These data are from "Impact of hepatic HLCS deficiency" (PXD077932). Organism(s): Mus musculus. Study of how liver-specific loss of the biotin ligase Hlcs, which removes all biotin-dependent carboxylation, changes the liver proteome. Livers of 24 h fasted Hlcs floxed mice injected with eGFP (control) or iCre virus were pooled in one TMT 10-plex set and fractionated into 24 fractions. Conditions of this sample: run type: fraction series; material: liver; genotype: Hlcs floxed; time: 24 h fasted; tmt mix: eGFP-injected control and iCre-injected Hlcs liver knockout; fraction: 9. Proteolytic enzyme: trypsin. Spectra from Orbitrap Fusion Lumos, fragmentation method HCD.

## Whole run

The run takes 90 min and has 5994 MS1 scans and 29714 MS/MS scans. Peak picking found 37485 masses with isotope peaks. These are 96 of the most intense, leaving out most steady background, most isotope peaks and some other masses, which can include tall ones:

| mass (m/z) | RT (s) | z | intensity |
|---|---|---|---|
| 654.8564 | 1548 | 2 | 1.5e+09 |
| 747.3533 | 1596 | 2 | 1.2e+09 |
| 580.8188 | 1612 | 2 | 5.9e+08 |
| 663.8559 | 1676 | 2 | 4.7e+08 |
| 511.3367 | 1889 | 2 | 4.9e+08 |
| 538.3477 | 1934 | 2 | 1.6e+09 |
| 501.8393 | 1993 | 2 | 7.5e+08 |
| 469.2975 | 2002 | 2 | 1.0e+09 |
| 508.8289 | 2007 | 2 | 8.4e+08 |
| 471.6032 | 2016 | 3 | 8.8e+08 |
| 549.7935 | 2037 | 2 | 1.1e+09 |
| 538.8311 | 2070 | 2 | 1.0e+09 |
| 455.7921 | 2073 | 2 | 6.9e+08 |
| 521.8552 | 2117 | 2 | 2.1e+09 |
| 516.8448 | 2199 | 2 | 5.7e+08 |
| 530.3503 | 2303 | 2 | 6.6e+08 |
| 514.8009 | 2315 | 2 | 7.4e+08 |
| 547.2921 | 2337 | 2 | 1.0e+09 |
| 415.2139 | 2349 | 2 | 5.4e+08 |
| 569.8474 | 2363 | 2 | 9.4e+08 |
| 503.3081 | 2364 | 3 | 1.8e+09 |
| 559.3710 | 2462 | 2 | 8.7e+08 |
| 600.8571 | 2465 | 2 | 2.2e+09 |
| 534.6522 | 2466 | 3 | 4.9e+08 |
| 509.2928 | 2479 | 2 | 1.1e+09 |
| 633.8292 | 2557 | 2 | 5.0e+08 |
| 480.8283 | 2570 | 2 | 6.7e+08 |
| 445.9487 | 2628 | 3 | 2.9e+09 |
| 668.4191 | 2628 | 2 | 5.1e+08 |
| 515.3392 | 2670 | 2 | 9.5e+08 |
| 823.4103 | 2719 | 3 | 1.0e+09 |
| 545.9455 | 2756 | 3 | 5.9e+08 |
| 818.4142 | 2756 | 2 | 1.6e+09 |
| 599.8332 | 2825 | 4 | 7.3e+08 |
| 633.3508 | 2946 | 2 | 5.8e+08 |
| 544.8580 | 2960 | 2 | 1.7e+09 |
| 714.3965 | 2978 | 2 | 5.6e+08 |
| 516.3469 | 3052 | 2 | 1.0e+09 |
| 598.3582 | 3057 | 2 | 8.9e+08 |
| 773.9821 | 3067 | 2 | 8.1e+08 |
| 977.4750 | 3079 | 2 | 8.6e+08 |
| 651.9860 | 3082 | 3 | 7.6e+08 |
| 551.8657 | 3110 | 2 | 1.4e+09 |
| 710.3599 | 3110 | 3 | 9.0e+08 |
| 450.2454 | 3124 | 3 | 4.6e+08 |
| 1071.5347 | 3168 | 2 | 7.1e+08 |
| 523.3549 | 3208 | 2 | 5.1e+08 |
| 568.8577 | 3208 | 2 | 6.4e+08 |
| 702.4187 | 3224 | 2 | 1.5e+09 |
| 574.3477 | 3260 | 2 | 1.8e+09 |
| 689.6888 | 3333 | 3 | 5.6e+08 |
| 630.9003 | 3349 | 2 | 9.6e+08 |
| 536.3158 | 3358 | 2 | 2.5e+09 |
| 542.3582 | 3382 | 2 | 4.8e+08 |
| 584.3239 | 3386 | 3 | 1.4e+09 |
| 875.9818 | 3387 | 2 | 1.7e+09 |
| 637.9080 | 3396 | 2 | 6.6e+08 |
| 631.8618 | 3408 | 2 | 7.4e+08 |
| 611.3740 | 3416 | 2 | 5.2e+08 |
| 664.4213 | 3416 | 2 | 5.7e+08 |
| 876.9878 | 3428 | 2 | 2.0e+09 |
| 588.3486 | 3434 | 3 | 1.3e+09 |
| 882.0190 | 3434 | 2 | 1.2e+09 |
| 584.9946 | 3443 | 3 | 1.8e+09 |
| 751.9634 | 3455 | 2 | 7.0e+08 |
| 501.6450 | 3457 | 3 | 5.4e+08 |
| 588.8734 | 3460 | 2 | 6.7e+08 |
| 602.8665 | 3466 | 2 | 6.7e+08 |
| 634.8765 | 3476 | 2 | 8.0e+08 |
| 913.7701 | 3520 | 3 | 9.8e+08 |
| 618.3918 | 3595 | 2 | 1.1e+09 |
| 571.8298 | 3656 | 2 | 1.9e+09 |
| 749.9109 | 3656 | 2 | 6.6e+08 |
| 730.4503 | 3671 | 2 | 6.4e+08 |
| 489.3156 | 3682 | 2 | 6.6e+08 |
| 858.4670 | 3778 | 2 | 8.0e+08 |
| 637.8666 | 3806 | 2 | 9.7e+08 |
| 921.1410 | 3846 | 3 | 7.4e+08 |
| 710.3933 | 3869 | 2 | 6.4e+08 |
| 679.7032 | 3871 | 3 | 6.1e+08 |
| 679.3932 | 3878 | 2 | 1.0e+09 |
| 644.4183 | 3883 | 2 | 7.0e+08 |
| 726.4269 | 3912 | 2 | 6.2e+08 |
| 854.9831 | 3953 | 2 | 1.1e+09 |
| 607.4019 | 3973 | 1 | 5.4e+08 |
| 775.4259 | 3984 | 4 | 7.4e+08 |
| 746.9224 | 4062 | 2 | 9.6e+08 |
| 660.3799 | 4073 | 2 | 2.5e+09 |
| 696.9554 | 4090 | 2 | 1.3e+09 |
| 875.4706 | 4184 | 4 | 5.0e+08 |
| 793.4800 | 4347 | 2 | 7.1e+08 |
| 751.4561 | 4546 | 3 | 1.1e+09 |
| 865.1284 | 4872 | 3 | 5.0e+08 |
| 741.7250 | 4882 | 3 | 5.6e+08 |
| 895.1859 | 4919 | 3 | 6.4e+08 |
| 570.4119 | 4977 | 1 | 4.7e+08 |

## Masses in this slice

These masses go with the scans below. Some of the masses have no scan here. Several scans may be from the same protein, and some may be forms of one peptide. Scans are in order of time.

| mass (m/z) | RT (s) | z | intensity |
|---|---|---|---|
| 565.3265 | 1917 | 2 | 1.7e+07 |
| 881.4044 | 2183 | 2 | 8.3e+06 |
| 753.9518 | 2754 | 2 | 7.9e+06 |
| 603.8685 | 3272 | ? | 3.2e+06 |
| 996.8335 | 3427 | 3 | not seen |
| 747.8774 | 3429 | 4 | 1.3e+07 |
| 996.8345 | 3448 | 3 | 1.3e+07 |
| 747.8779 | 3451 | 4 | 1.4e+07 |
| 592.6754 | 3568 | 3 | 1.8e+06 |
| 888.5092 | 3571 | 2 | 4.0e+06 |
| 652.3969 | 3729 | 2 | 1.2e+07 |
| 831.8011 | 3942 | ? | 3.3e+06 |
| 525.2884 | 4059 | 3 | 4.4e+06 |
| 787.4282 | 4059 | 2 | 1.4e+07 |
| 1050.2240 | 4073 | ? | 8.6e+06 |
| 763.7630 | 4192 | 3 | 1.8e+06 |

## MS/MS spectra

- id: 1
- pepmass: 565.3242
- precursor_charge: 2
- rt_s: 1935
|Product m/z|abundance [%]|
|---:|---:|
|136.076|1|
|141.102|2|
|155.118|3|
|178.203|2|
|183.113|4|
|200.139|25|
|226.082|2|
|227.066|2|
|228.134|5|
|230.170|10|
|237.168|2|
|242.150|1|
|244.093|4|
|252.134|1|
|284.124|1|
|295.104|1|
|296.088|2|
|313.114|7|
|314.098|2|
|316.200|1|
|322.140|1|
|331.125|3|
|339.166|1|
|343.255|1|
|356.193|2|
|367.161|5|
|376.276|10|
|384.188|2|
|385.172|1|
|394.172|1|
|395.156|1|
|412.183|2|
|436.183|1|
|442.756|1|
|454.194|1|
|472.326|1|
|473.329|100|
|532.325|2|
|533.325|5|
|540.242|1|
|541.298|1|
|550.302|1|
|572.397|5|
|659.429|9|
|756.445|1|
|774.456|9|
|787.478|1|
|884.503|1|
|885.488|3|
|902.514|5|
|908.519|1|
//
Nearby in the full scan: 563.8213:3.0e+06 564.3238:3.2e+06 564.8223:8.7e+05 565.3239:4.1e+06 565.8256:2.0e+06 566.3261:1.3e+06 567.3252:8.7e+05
Potential peptides:
1. NIQDSVPK(tmt), probability 0.99
Source protein: Dynamin-1-like protein (Dnm1l, Q8K1M6)
Peaks accounted for: 200.139 [a2]; 228.134 [b2]; 230.170 [tag ion]; 242.150 [internal IQ]; 244.093 [internal QD]; 313.114 [internal QDS-H2O]; 331.125 [internal QDS]; 339.166 [b3-NH3]; 356.193 [b3]; 376.276 [y1]; 442.756 [y6-H2O++]; 454.194 [b4-NH3]; 473.329 [y2]; 540.242 [b5-H2O]; 572.397 [y3]; 659.429 [y4]; 756.445 [y5-H2O]; 774.456 [y5]; 884.503 [y6-H2O]; 885.488 [y6-NH3]; 902.514 [y6]

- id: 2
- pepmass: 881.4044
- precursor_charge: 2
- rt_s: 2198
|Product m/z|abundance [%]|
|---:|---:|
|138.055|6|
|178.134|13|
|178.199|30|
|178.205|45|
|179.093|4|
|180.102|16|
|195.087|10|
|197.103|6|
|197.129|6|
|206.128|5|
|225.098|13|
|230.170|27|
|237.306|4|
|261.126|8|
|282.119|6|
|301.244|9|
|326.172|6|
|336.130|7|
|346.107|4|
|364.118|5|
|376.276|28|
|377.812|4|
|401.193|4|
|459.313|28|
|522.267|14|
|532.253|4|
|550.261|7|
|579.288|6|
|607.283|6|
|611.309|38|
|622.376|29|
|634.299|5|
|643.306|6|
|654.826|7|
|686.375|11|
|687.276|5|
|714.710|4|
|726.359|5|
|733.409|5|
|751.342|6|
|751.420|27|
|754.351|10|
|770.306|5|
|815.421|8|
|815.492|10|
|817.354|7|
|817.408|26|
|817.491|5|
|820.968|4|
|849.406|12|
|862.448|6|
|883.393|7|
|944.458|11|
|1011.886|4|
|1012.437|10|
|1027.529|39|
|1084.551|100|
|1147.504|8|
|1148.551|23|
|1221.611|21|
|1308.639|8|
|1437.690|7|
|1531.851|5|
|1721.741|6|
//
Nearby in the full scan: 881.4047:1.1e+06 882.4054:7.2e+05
Potential peptides: no reliable match

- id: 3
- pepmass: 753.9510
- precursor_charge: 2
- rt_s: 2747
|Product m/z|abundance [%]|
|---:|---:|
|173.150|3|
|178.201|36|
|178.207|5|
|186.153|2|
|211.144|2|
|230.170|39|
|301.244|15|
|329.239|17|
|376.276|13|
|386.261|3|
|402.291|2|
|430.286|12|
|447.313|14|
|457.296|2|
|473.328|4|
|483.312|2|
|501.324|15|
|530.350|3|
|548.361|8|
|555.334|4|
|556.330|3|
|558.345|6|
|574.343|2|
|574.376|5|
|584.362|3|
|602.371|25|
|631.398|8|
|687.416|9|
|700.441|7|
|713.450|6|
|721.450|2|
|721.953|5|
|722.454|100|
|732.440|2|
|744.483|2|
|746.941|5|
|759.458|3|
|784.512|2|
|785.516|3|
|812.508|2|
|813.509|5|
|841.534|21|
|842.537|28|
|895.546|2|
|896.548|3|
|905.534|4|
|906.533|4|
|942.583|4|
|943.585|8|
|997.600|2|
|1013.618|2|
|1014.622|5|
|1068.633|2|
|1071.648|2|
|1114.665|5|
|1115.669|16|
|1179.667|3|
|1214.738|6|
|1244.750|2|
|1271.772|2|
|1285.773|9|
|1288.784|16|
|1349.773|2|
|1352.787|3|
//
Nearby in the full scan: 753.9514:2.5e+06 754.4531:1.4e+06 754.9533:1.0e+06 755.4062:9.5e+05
Potential peptides:
1. (tmt)-VTATPLM(ox)TAK(tmt), probability 0.99
Source protein: Pre-rRNA-processing protein TSR2 homolog (Tsr2, Q8C8T8)
Peaks accounted for: 230.170 [tag ion]; 301.244 [a1]; 329.239 [b1]; 376.276 [y1]; 402.291 [a2]; 430.286 [b2]; 447.313 [y2]; 473.328 [a3]; 483.312 [b3-H2O]; 501.324 [b3]; 530.350 [y3-H2O]; 548.361 [y3]; 574.376 [a4]; 584.362 [b4-H2O]; 602.371 [b4]; 631.398 [y4-CH4SO]; 721.953 [p-CH4SO++]; 744.483 [y5-CH4SO]; 784.512 [a6]; 812.508 [b6]; 841.534 [y6-CH4SO]; 895.546 [b7-CH4SO]; 905.534 [y6]; 906.533 [y6 isotope]; 942.583 [y7-CH4SO]; 1013.618 [y8-CH4SO]; 1114.665 [y9-CH4SO]

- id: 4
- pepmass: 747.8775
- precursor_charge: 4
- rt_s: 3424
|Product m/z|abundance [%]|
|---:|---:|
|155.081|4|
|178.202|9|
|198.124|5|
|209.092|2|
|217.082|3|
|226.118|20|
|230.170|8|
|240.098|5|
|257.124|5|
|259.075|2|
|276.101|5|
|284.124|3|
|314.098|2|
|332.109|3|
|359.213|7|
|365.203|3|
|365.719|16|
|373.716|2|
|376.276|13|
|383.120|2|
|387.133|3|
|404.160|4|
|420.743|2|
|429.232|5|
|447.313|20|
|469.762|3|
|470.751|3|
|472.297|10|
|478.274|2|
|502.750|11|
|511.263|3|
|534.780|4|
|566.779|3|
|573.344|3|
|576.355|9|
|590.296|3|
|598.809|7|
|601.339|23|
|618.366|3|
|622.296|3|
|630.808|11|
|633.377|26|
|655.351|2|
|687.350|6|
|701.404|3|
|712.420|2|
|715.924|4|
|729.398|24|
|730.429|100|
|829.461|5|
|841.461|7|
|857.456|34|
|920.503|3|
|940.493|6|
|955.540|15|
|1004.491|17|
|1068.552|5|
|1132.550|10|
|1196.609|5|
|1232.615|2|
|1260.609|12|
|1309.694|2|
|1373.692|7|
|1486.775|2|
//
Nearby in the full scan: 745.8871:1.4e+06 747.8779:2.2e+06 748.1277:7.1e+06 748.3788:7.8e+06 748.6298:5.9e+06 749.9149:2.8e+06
Potential peptides:
1. (tmt)-ELEQQM(ox)QQILDDTSEPQPGEAK(tmt), probability 0.99
Source protein: Carnitine O-palmitoyltransferase 1, liver isoform (Cpt1a, P97742)
Peaks accounted for: 155.081 [internal PG]; 198.124 [internal PQ-CO]; 217.082 [internal DT]; 226.118 [internal PQ]; 230.170 [tag ion]; 257.124 [internal QQ]; 276.101 [internal QM(ox)]; 284.124 [internal PGE]; 314.098 [internal DDT-H2O]; 332.109 [internal DDT]; 359.213 [b1]; 365.719 [y5++]; 376.276 [y1]; 404.160 [internal QQM(ox)]; 420.743 [y6-H2O++]; 447.313 [y2]; 469.762 [y7-NH3++]; 472.297 [b2]; 478.274 [y7++]; 573.344 [a3]; 576.355 [y3]; 601.339 [b3]; 633.377 [y4]; 701.404 [a4]; 712.420 [y5-H2O]; 729.398 [b4]; 730.429 [y5]; 829.461 [a5]; 841.461 [y6-NH3]; 857.456 [b5]; 940.493 [b6-CH4SO]; 955.540 [y7]; 1004.491 [b6]; 1068.552 [b7-CH4SO]; 1132.550 [b7]; 1196.609 [b8-CH4SO]; 1232.615 [a8]; 1260.609 [b8]; 1309.694 [b9-CH4SO]; 1373.692 [b9]; 1486.775 [b10]

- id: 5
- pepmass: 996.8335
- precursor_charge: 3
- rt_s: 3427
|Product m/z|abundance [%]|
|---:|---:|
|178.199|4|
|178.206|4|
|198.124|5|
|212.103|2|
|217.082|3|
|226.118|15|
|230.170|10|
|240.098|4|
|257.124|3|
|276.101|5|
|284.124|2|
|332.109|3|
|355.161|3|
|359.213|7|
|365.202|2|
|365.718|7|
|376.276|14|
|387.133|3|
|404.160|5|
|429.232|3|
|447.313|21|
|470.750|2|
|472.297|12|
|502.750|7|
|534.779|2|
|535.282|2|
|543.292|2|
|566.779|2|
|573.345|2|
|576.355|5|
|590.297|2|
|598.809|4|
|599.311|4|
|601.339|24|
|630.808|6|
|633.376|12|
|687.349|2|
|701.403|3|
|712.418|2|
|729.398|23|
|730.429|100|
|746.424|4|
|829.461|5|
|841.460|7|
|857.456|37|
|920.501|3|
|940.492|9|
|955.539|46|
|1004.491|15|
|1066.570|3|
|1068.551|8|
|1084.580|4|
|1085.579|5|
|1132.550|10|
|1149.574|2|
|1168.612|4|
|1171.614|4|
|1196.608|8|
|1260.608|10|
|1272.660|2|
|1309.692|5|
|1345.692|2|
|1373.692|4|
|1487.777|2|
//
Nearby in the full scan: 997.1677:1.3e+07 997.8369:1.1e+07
The same neutral mass as scan 4, in a different charge state and at about the same time. Recurring here: scan 4's b9, y1, y2, y3, y4, y5, y5++ and y7.
Potential peptides:
1. (tmt)-ELEQQM(ox)QQILDDTSEPQPGEAK(tmt), probability 0.99
Source protein: Carnitine O-palmitoyltransferase 1, liver isoform (Cpt1a, P97742)
Peaks accounted for: 198.124 [internal PQ-CO]; 217.082 [internal DT]; 226.118 [internal PQ]; 230.170 [tag ion]; 257.124 [internal QQ]; 276.101 [internal QM(ox)]; 284.124 [internal PGE]; 332.109 [internal DDT]; 355.161 [internal EPQ]; 359.213 [b1]; 365.718 [y5++]; 376.276 [y1]; 404.160 [internal QQM(ox)]; 447.313 [y2]; 472.297 [b2]; 573.345 [a3]; 576.355 [y3]; 601.339 [b3]; 633.376 [y4]; 701.403 [a4]; 712.418 [y5-H2O]; 729.398 [b4]; 730.429 [y5]; 829.461 [a5]; 841.460 [y6-NH3]; 857.456 [b5]; 940.492 [b6-CH4SO]; 955.539 [y7]; 1004.491 [b6]; 1066.570 [y8-H2O]; 1068.551 [b7-CH4SO]; 1084.580 [y8]; 1132.550 [b7]; 1171.614 [y9]; 1196.608 [b8-CH4SO]; 1260.608 [b8]; 1272.660 [y10]; 1309.692 [b9-CH4SO]; 1345.692 [a9]; 1373.692 [b9]

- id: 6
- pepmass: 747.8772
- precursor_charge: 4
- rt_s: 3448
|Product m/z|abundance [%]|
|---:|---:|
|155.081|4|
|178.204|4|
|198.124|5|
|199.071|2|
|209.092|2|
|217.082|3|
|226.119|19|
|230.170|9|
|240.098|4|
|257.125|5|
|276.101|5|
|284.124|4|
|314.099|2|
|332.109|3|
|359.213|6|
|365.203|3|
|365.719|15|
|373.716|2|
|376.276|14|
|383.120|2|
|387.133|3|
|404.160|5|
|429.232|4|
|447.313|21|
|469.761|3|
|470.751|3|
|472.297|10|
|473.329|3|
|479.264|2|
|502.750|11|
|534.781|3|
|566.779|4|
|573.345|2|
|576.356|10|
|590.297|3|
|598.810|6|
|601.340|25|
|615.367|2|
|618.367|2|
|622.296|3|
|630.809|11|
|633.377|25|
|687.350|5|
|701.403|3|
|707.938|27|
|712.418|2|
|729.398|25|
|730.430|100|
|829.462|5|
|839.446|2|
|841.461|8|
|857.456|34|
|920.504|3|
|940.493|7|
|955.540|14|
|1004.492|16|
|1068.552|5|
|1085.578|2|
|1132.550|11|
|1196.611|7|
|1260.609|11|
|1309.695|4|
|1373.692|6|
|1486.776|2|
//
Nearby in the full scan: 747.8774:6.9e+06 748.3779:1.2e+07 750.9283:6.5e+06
The same neutral mass as scan 5, at another charge and at about the same time. Shared peaks include that scan's b9, y1, y2, y3, y4, y5, y5++ and y7.
Potential peptides:
1. (tmt)-ELEQQM(ox)QQILDDTSEPQPGEAK(tmt), probability 0.99
Source protein: Carnitine O-palmitoyltransferase 1, liver isoform (Cpt1a, P97742)
Peaks accounted for: 155.081 [internal PG]; 198.124 [internal PQ-CO]; 199.071 [internal DT-H2O]; 217.082 [internal DT]; 226.119 [internal PQ]; 230.170 [tag ion]; 257.125 [internal QQ]; 276.101 [internal QM(ox)]; 284.124 [internal PGE]; 314.099 [internal DDT-H2O]; 332.109 [internal DDT]; 359.213 [b1]; 365.719 [y5++]; 376.276 [y1]; 404.160 [internal QQM(ox)]; 447.313 [y2]; 469.761 [y7-NH3++]; 472.297 [b2]; 573.345 [a3]; 576.356 [y3]; 601.340 [b3]; 615.367 [y4-H2O]; 633.377 [y4]; 701.403 [a4]; 712.418 [y5-H2O]; 729.398 [b4]; 730.430 [y5]; 829.462 [a5]; 839.446 [b5-H2O]; 841.461 [y6-NH3]; 857.456 [b5]; 940.493 [b6-CH4SO]; 955.540 [y7]; 1004.492 [b6]; 1068.552 [b7-CH4SO]; 1132.550 [b7]; 1196.611 [b8-CH4SO]; 1260.609 [b8]; 1309.695 [b9-CH4SO]; 1373.692 [b9]; 1486.776 [b10]

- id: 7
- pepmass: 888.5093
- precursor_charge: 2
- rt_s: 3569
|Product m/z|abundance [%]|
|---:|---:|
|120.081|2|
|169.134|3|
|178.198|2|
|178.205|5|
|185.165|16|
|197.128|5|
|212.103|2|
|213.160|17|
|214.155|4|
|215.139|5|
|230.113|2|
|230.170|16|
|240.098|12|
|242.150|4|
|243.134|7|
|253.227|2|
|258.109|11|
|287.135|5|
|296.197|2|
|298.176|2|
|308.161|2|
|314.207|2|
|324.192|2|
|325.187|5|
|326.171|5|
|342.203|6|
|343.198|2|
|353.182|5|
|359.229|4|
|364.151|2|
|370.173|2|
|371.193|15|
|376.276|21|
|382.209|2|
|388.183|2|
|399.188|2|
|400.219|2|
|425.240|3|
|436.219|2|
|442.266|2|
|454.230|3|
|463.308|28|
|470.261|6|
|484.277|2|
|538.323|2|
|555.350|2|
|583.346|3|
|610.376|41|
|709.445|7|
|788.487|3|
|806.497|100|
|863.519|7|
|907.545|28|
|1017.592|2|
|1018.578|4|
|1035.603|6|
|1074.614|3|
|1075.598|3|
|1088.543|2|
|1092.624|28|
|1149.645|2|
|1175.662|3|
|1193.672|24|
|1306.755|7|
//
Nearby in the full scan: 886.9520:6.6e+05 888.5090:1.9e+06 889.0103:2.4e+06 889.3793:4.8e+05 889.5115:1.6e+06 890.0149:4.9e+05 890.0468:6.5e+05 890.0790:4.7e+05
Potential peptides:
1. VLEQLTGQTPVFSK(tmt), probability 0.99
Source protein: Large ribosomal subunit protein uL5 (Rpl11, Q9CXW4)
Peaks accounted for: 120.081 [immonium F]; 169.134 [internal PV-CO]; 185.165 [a2]; 197.128 [internal PV]; 212.103 [internal QT-H2O]; 213.160 [b2]; 214.155 [internal QL-CO]; 215.139 [internal LT]; 230.113 [internal QT]; 230.170 [tag ion]; 240.098 [internal EQ-H2O]; 242.150 [internal QL]; 243.134 [internal LE]; 258.109 [internal EQ]; 287.135 [internal TGQ]; 298.176 [internal TPV]; 314.207 [a3]; 324.192 [b3-H2O]; 325.187 [internal QLT-H2O]; 342.203 [b3]; 343.198 [internal QLT]; 353.182 [internal LEQ-H2O]; 371.193 [internal LEQ]; 376.276 [y1]; 388.183 [internal TGQT]; 400.219 [internal QLTG]; 442.266 [a4]; 463.308 [y2]; 470.261 [b4]; 484.277 [internal LEQL]; 555.350 [a5]; 583.346 [b5]; 610.376 [y3]; 709.445 [y4]; 788.487 [y5-H2O]; 806.497 [y5]; 907.545 [y6]; 1017.592 [y7-H2O]; 1018.578 [y7-NH3]; 1035.603 [y7]; 1074.614 [y8-H2O]; 1075.598 [y8-NH3]; 1092.624 [y8]; 1175.662 [y9-H2O]; 1193.672 [y9]; 1306.755 [y10]

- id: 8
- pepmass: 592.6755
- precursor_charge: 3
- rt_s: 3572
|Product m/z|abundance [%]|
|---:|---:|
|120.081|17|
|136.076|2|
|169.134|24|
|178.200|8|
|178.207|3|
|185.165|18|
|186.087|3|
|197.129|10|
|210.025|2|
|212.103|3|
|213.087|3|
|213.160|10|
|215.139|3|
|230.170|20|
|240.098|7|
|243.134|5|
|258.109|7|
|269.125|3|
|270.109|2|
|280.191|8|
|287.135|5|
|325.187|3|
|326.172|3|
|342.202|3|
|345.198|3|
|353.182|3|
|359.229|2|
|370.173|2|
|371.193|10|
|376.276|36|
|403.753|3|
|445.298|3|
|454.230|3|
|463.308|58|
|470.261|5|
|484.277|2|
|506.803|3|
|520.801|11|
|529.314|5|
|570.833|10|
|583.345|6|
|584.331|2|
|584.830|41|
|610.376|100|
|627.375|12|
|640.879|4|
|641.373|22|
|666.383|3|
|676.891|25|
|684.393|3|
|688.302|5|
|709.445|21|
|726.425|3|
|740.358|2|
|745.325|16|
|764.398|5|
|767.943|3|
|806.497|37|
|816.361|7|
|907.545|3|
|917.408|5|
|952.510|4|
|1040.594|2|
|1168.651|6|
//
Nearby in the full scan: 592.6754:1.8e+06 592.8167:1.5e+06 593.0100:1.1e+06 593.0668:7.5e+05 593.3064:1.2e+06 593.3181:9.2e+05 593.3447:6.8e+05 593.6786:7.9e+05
The same neutral mass as scan 7, at another charge and at about the same time. Recurring here: scan 7's b4, b5, y1, y2, y3, y4, y5 and y6.
Potential peptides:
1. VLEQLTGQTPVFSK(tmt), probability 0.99
Source protein: Large ribosomal subunit protein uL5 (Rpl11, Q9CXW4)
Peaks accounted for: 120.081 [immonium F]; 169.134 [internal PV-CO]; 185.165 [a2]; 186.087 [internal GQ]; 197.129 [internal PV]; 213.160 [b2]; 215.139 [internal LT]; 230.170 [tag ion]; 240.098 [internal EQ-H2O]; 243.134 [internal LE]; 258.109 [internal EQ]; 269.125 [internal TGQ-H2O]; 287.135 [internal TGQ]; 342.202 [b3]; 353.182 [internal LEQ-H2O]; 371.193 [internal LEQ]; 376.276 [y1]; 403.753 [y5++]; 445.298 [y2-H2O]; 463.308 [y2]; 470.261 [b4]; 484.277 [internal LEQL]; 583.345 [b5]; 610.376 [y3]; 666.383 [b6-H2O]; 684.393 [b6]; 709.445 [y4]; 806.497 [y5]; 907.545 [y6]; 952.510 [b9-H2O]

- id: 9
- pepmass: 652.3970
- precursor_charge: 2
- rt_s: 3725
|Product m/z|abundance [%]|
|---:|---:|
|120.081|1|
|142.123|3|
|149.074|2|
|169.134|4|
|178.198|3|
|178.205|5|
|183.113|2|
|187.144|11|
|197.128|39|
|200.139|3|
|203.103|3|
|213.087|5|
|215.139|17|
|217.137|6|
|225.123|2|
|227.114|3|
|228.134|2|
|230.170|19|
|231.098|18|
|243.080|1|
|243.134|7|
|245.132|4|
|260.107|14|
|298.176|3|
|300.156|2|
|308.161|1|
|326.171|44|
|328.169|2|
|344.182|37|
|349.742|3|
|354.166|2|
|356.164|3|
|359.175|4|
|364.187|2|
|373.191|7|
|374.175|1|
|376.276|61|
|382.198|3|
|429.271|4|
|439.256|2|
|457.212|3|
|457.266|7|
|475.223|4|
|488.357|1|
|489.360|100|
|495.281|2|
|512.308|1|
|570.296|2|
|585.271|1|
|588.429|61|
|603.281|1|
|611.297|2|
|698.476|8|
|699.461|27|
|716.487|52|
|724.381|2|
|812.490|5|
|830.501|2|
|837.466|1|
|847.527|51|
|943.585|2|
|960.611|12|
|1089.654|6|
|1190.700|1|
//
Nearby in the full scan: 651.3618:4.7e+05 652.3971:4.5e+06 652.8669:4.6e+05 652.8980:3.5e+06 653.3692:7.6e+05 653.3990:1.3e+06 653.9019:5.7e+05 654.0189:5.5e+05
Potential peptides:
1. ITELMQVLK(tmt), probability 0.99
Source protein: ATP-binding cassette sub-family D member 3 (Abcd3, P55096)
Peaks accounted for: 187.144 [a2]; 197.128 [b2-H2O]; 200.139 [internal QV-CO]; 203.103 [internal TE-CO]; 213.087 [internal TE-H2O]; 215.139 [b2]; 217.137 [internal LM-CO]; 225.123 [internal EL-H2O]; 228.134 [internal QV]; 230.170 [tag ion]; 231.098 [internal TE]; 243.134 [internal EL]; 245.132 [internal LM]; 260.107 [internal MQ]; 326.171 [b3-H2O]; 344.182 [b3]; 356.164 [internal ELM-H2O]; 359.175 [internal MQV]; 373.191 [internal LMQ]; 374.175 [internal ELM]; 376.276 [y1]; 429.271 [a4]; 439.256 [b4-H2O]; 457.266 [b4]; 475.223 [internal TELM]; 489.360 [y2]; 570.296 [b5-H2O]; 588.429 [y3]; 698.476 [y4-H2O]; 699.461 [y4-NH3]; 716.487 [y4]; 830.501 [y5-NH3]; 847.527 [y5]; 943.585 [y6-NH3]; 960.611 [y6]; 1089.654 [y7]; 1190.700 [y8]

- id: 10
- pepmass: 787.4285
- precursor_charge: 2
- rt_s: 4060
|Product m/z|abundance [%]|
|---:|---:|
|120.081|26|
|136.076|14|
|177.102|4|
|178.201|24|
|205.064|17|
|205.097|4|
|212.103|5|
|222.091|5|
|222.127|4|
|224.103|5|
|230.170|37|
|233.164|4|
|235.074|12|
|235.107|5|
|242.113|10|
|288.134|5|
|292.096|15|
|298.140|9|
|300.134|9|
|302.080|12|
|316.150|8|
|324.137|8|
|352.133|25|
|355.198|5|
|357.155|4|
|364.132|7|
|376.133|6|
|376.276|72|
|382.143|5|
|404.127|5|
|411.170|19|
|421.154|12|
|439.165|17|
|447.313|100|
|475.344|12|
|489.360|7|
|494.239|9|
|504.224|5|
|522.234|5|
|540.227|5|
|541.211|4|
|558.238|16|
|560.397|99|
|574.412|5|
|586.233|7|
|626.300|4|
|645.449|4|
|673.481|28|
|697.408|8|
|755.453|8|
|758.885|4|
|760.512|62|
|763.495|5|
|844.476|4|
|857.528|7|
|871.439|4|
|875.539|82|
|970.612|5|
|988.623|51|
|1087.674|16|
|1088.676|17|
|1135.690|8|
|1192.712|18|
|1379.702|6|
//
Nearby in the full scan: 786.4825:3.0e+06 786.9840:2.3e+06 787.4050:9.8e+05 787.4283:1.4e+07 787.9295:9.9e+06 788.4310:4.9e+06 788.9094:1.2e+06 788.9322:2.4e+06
Potential peptides:
1. FSM(ox)GFIDSIIAK(tmt), probability 0.99
Source protein: ATP-binding cassette sub-family D member 3 (Abcd3, P55096)
Peaks accounted for: 120.081 [immonium F]; 177.102 [internal GF-CO]; 205.064 [internal M(ox)G]; 205.097 [internal GF]; 230.170 [tag ion]; 235.074 [internal SM(ox)]; 235.107 [b2]; 292.096 [internal SM(ox)G]; 298.140 [internal IDS-H2O]; 316.150 [internal IDS]; 352.133 [internal M(ox)GF]; 364.132 [b3-H2O]; 376.276 [y1]; 382.143 [b3]; 411.170 [a4]; 421.154 [b4-H2O]; 439.165 [b4]; 447.313 [y2]; 522.234 [b5-CH4SO]; 558.238 [a5]; 560.397 [y3]; 586.233 [b5]; 673.481 [y4]; 760.512 [y5]; 857.528 [y6-H2O]; 875.539 [y6]; 970.612 [y7-H2O]; 988.623 [y7]; 1135.690 [y8]; 1192.712 [y9]

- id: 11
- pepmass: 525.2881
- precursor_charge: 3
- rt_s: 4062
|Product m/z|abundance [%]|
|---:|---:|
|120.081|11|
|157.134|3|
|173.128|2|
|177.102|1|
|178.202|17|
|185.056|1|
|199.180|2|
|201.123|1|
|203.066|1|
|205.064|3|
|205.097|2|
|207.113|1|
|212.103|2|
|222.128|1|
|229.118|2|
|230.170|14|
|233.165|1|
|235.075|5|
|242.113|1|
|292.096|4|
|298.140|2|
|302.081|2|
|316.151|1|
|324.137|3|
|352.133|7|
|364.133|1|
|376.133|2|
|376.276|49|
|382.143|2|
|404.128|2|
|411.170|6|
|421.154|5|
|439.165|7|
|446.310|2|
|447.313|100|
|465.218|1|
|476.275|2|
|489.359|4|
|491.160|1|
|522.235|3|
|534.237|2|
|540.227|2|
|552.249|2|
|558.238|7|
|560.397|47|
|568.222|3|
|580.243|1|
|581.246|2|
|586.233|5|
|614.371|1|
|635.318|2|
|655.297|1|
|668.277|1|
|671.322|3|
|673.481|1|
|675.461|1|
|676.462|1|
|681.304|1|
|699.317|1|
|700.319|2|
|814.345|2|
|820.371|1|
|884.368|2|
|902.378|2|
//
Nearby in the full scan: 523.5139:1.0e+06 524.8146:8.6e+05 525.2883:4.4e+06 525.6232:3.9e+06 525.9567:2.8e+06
Same neutral mass as scan 10, in a different charge state and at about the same time. Shared peaks include that scan's b3, b4, b5, y1, y2, y3 and y4.
Potential peptides:
1. FSM(ox)GFIDSIIAK(tmt), probability 0.99
Source protein: ATP-binding cassette sub-family D member 3 (Abcd3, P55096)
Peaks accounted for: 120.081 [immonium F]; 173.128 [internal SI-CO]; 177.102 [internal GF-CO]; 185.056 [internal DS-H2O]; 201.123 [internal SI]; 203.066 [internal DS]; 205.064 [internal M(ox)G]; 205.097 [internal GF]; 207.113 [a2]; 229.118 [internal ID]; 230.170 [tag ion]; 235.075 [internal SM(ox)]; 292.096 [internal SM(ox)G]; 298.140 [internal IDS-H2O]; 316.151 [internal IDS]; 352.133 [internal M(ox)GF]; 364.133 [b3-H2O]; 376.276 [y1]; 382.143 [b3]; 411.170 [a4]; 421.154 [b4-H2O]; 439.165 [b4]; 447.313 [y2]; 465.218 [internal M(ox)GFI]; 522.235 [b5-CH4SO]; 558.238 [a5]; 560.397 [y3]; 568.222 [b5-H2O]; 586.233 [b5]; 635.318 [b6-CH4SO]; 671.322 [a6]; 673.481 [y4]; 681.304 [b6-H2O]; 699.317 [b6]; 814.345 [b7]

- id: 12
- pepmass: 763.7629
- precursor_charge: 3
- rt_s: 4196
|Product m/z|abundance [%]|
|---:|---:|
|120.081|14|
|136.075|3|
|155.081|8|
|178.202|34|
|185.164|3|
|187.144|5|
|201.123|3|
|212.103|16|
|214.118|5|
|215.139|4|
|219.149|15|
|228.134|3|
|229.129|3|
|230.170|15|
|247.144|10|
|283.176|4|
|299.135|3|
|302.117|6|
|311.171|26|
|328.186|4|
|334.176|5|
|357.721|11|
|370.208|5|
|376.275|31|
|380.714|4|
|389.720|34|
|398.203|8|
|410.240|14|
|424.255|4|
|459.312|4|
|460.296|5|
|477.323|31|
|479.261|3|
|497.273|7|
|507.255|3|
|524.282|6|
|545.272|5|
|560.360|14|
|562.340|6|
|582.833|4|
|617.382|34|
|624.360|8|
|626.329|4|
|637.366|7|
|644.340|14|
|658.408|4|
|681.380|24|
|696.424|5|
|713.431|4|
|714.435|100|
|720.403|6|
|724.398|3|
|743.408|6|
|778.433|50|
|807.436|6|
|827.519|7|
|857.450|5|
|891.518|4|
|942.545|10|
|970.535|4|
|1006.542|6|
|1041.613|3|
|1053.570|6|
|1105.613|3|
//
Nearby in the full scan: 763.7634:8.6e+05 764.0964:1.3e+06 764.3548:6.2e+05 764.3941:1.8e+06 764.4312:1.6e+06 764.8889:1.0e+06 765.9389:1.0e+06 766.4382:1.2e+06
Potential peptides:
1. VFSPNVVNLTLVDLPGM(ox)TK(tmt), probability 0.99
Source protein: Dynamin-1-like protein (Dnm1l, Q8K1M6)
Peaks accounted for: 120.081 [immonium F]; 155.081 [internal PG]; 187.144 [internal LT-CO]; 212.103 [internal PN]; 214.118 [internal NV]; 215.139 [internal LT]; 219.149 [a2]; 228.134 [internal NL]; 230.170 [tag ion]; 247.144 [b2]; 299.135 [internal SPN]; 302.117 [internal PGM(ox)]; 311.171 [internal PNV]; 328.186 [internal LVD]; 334.176 [b3]; 357.721 [y5-CH4SO++]; 376.275 [y1]; 380.714 [y5-H2O++]; 389.720 [y5++]; 398.203 [internal SPNV]; 410.240 [internal PNVV]; 459.312 [y2-H2O]; 460.296 [y2-NH3]; 477.323 [y2]; 524.282 [internal PNVVN]; 545.272 [b5]; 560.360 [y3-CH4SO]; 617.382 [y4-CH4SO]; 624.360 [y3]; 626.329 [b6-H2O]; 637.366 [internal PNVVNL]; 644.340 [b6]; 681.380 [y4]; 714.435 [y5-CH4SO]; 743.408 [b7]; 778.433 [y5]; 827.519 [y6-CH4SO]; 857.450 [b8]; 891.518 [y6]; 942.545 [a9]; 970.535 [b9]; 1006.542 [y7]; 1041.613 [y8-CH4SO]; 1053.570 [b10-H2O]; 1105.613 [y8]

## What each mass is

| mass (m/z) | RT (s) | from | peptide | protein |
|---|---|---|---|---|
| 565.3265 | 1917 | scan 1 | NIQDSVPK(tmt) | Dnm1l |
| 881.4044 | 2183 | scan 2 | not assigned | - |
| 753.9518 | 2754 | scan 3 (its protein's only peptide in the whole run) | (tmt)-VTATPLM(ox)TAK(tmt) | Tsr2 (rests on one peptide) |
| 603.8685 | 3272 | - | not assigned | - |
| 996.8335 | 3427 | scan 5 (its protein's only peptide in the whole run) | (tmt)-ELEQQM(ox)QQILDDTSEPQPGEAK(tmt) | Cpt1a (rests on one peptide) |
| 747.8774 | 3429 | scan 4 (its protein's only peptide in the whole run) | (tmt)-ELEQQM(ox)QQILDDTSEPQPGEAK(tmt) | Cpt1a (rests on one peptide) |
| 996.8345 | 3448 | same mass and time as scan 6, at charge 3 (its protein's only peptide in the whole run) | (tmt)-ELEQQM(ox)QQILDDTSEPQPGEAK(tmt) | Cpt1a (rests on one peptide) |
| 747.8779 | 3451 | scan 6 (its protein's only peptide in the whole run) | (tmt)-ELEQQM(ox)QQILDDTSEPQPGEAK(tmt) | Cpt1a (rests on one peptide) |
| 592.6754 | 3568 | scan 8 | VLEQLTGQTPVFSK(tmt) | Rpl11 |
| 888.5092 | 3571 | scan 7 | VLEQLTGQTPVFSK(tmt) | Rpl11 |
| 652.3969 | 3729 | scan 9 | ITELMQVLK(tmt) | Abcd3 |
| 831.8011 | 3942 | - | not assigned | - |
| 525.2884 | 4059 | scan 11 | FSM(ox)GFIDSIIAK(tmt) | Abcd3 |
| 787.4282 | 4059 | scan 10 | FSM(ox)GFIDSIIAK(tmt) | Abcd3 |
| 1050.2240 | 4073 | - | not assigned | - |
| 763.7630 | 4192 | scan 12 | VFSPNVVNLTLVDLPGM(ox)TK(tmt) | Dnm1l |

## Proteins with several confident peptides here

- Scans 1 and 12: 2 peptides of Dynamin-1-like protein (Dnm1l, Q8K1M6). These scans cover residues 134-152 and 661-668 of its 736 residues.
- Scans 9, 10 and 11: 2 peptides of ATP-binding cassette sub-family D member 3 (Abcd3, P55096). These scans cover residues 311-322 and 391-399 of its 659 residues.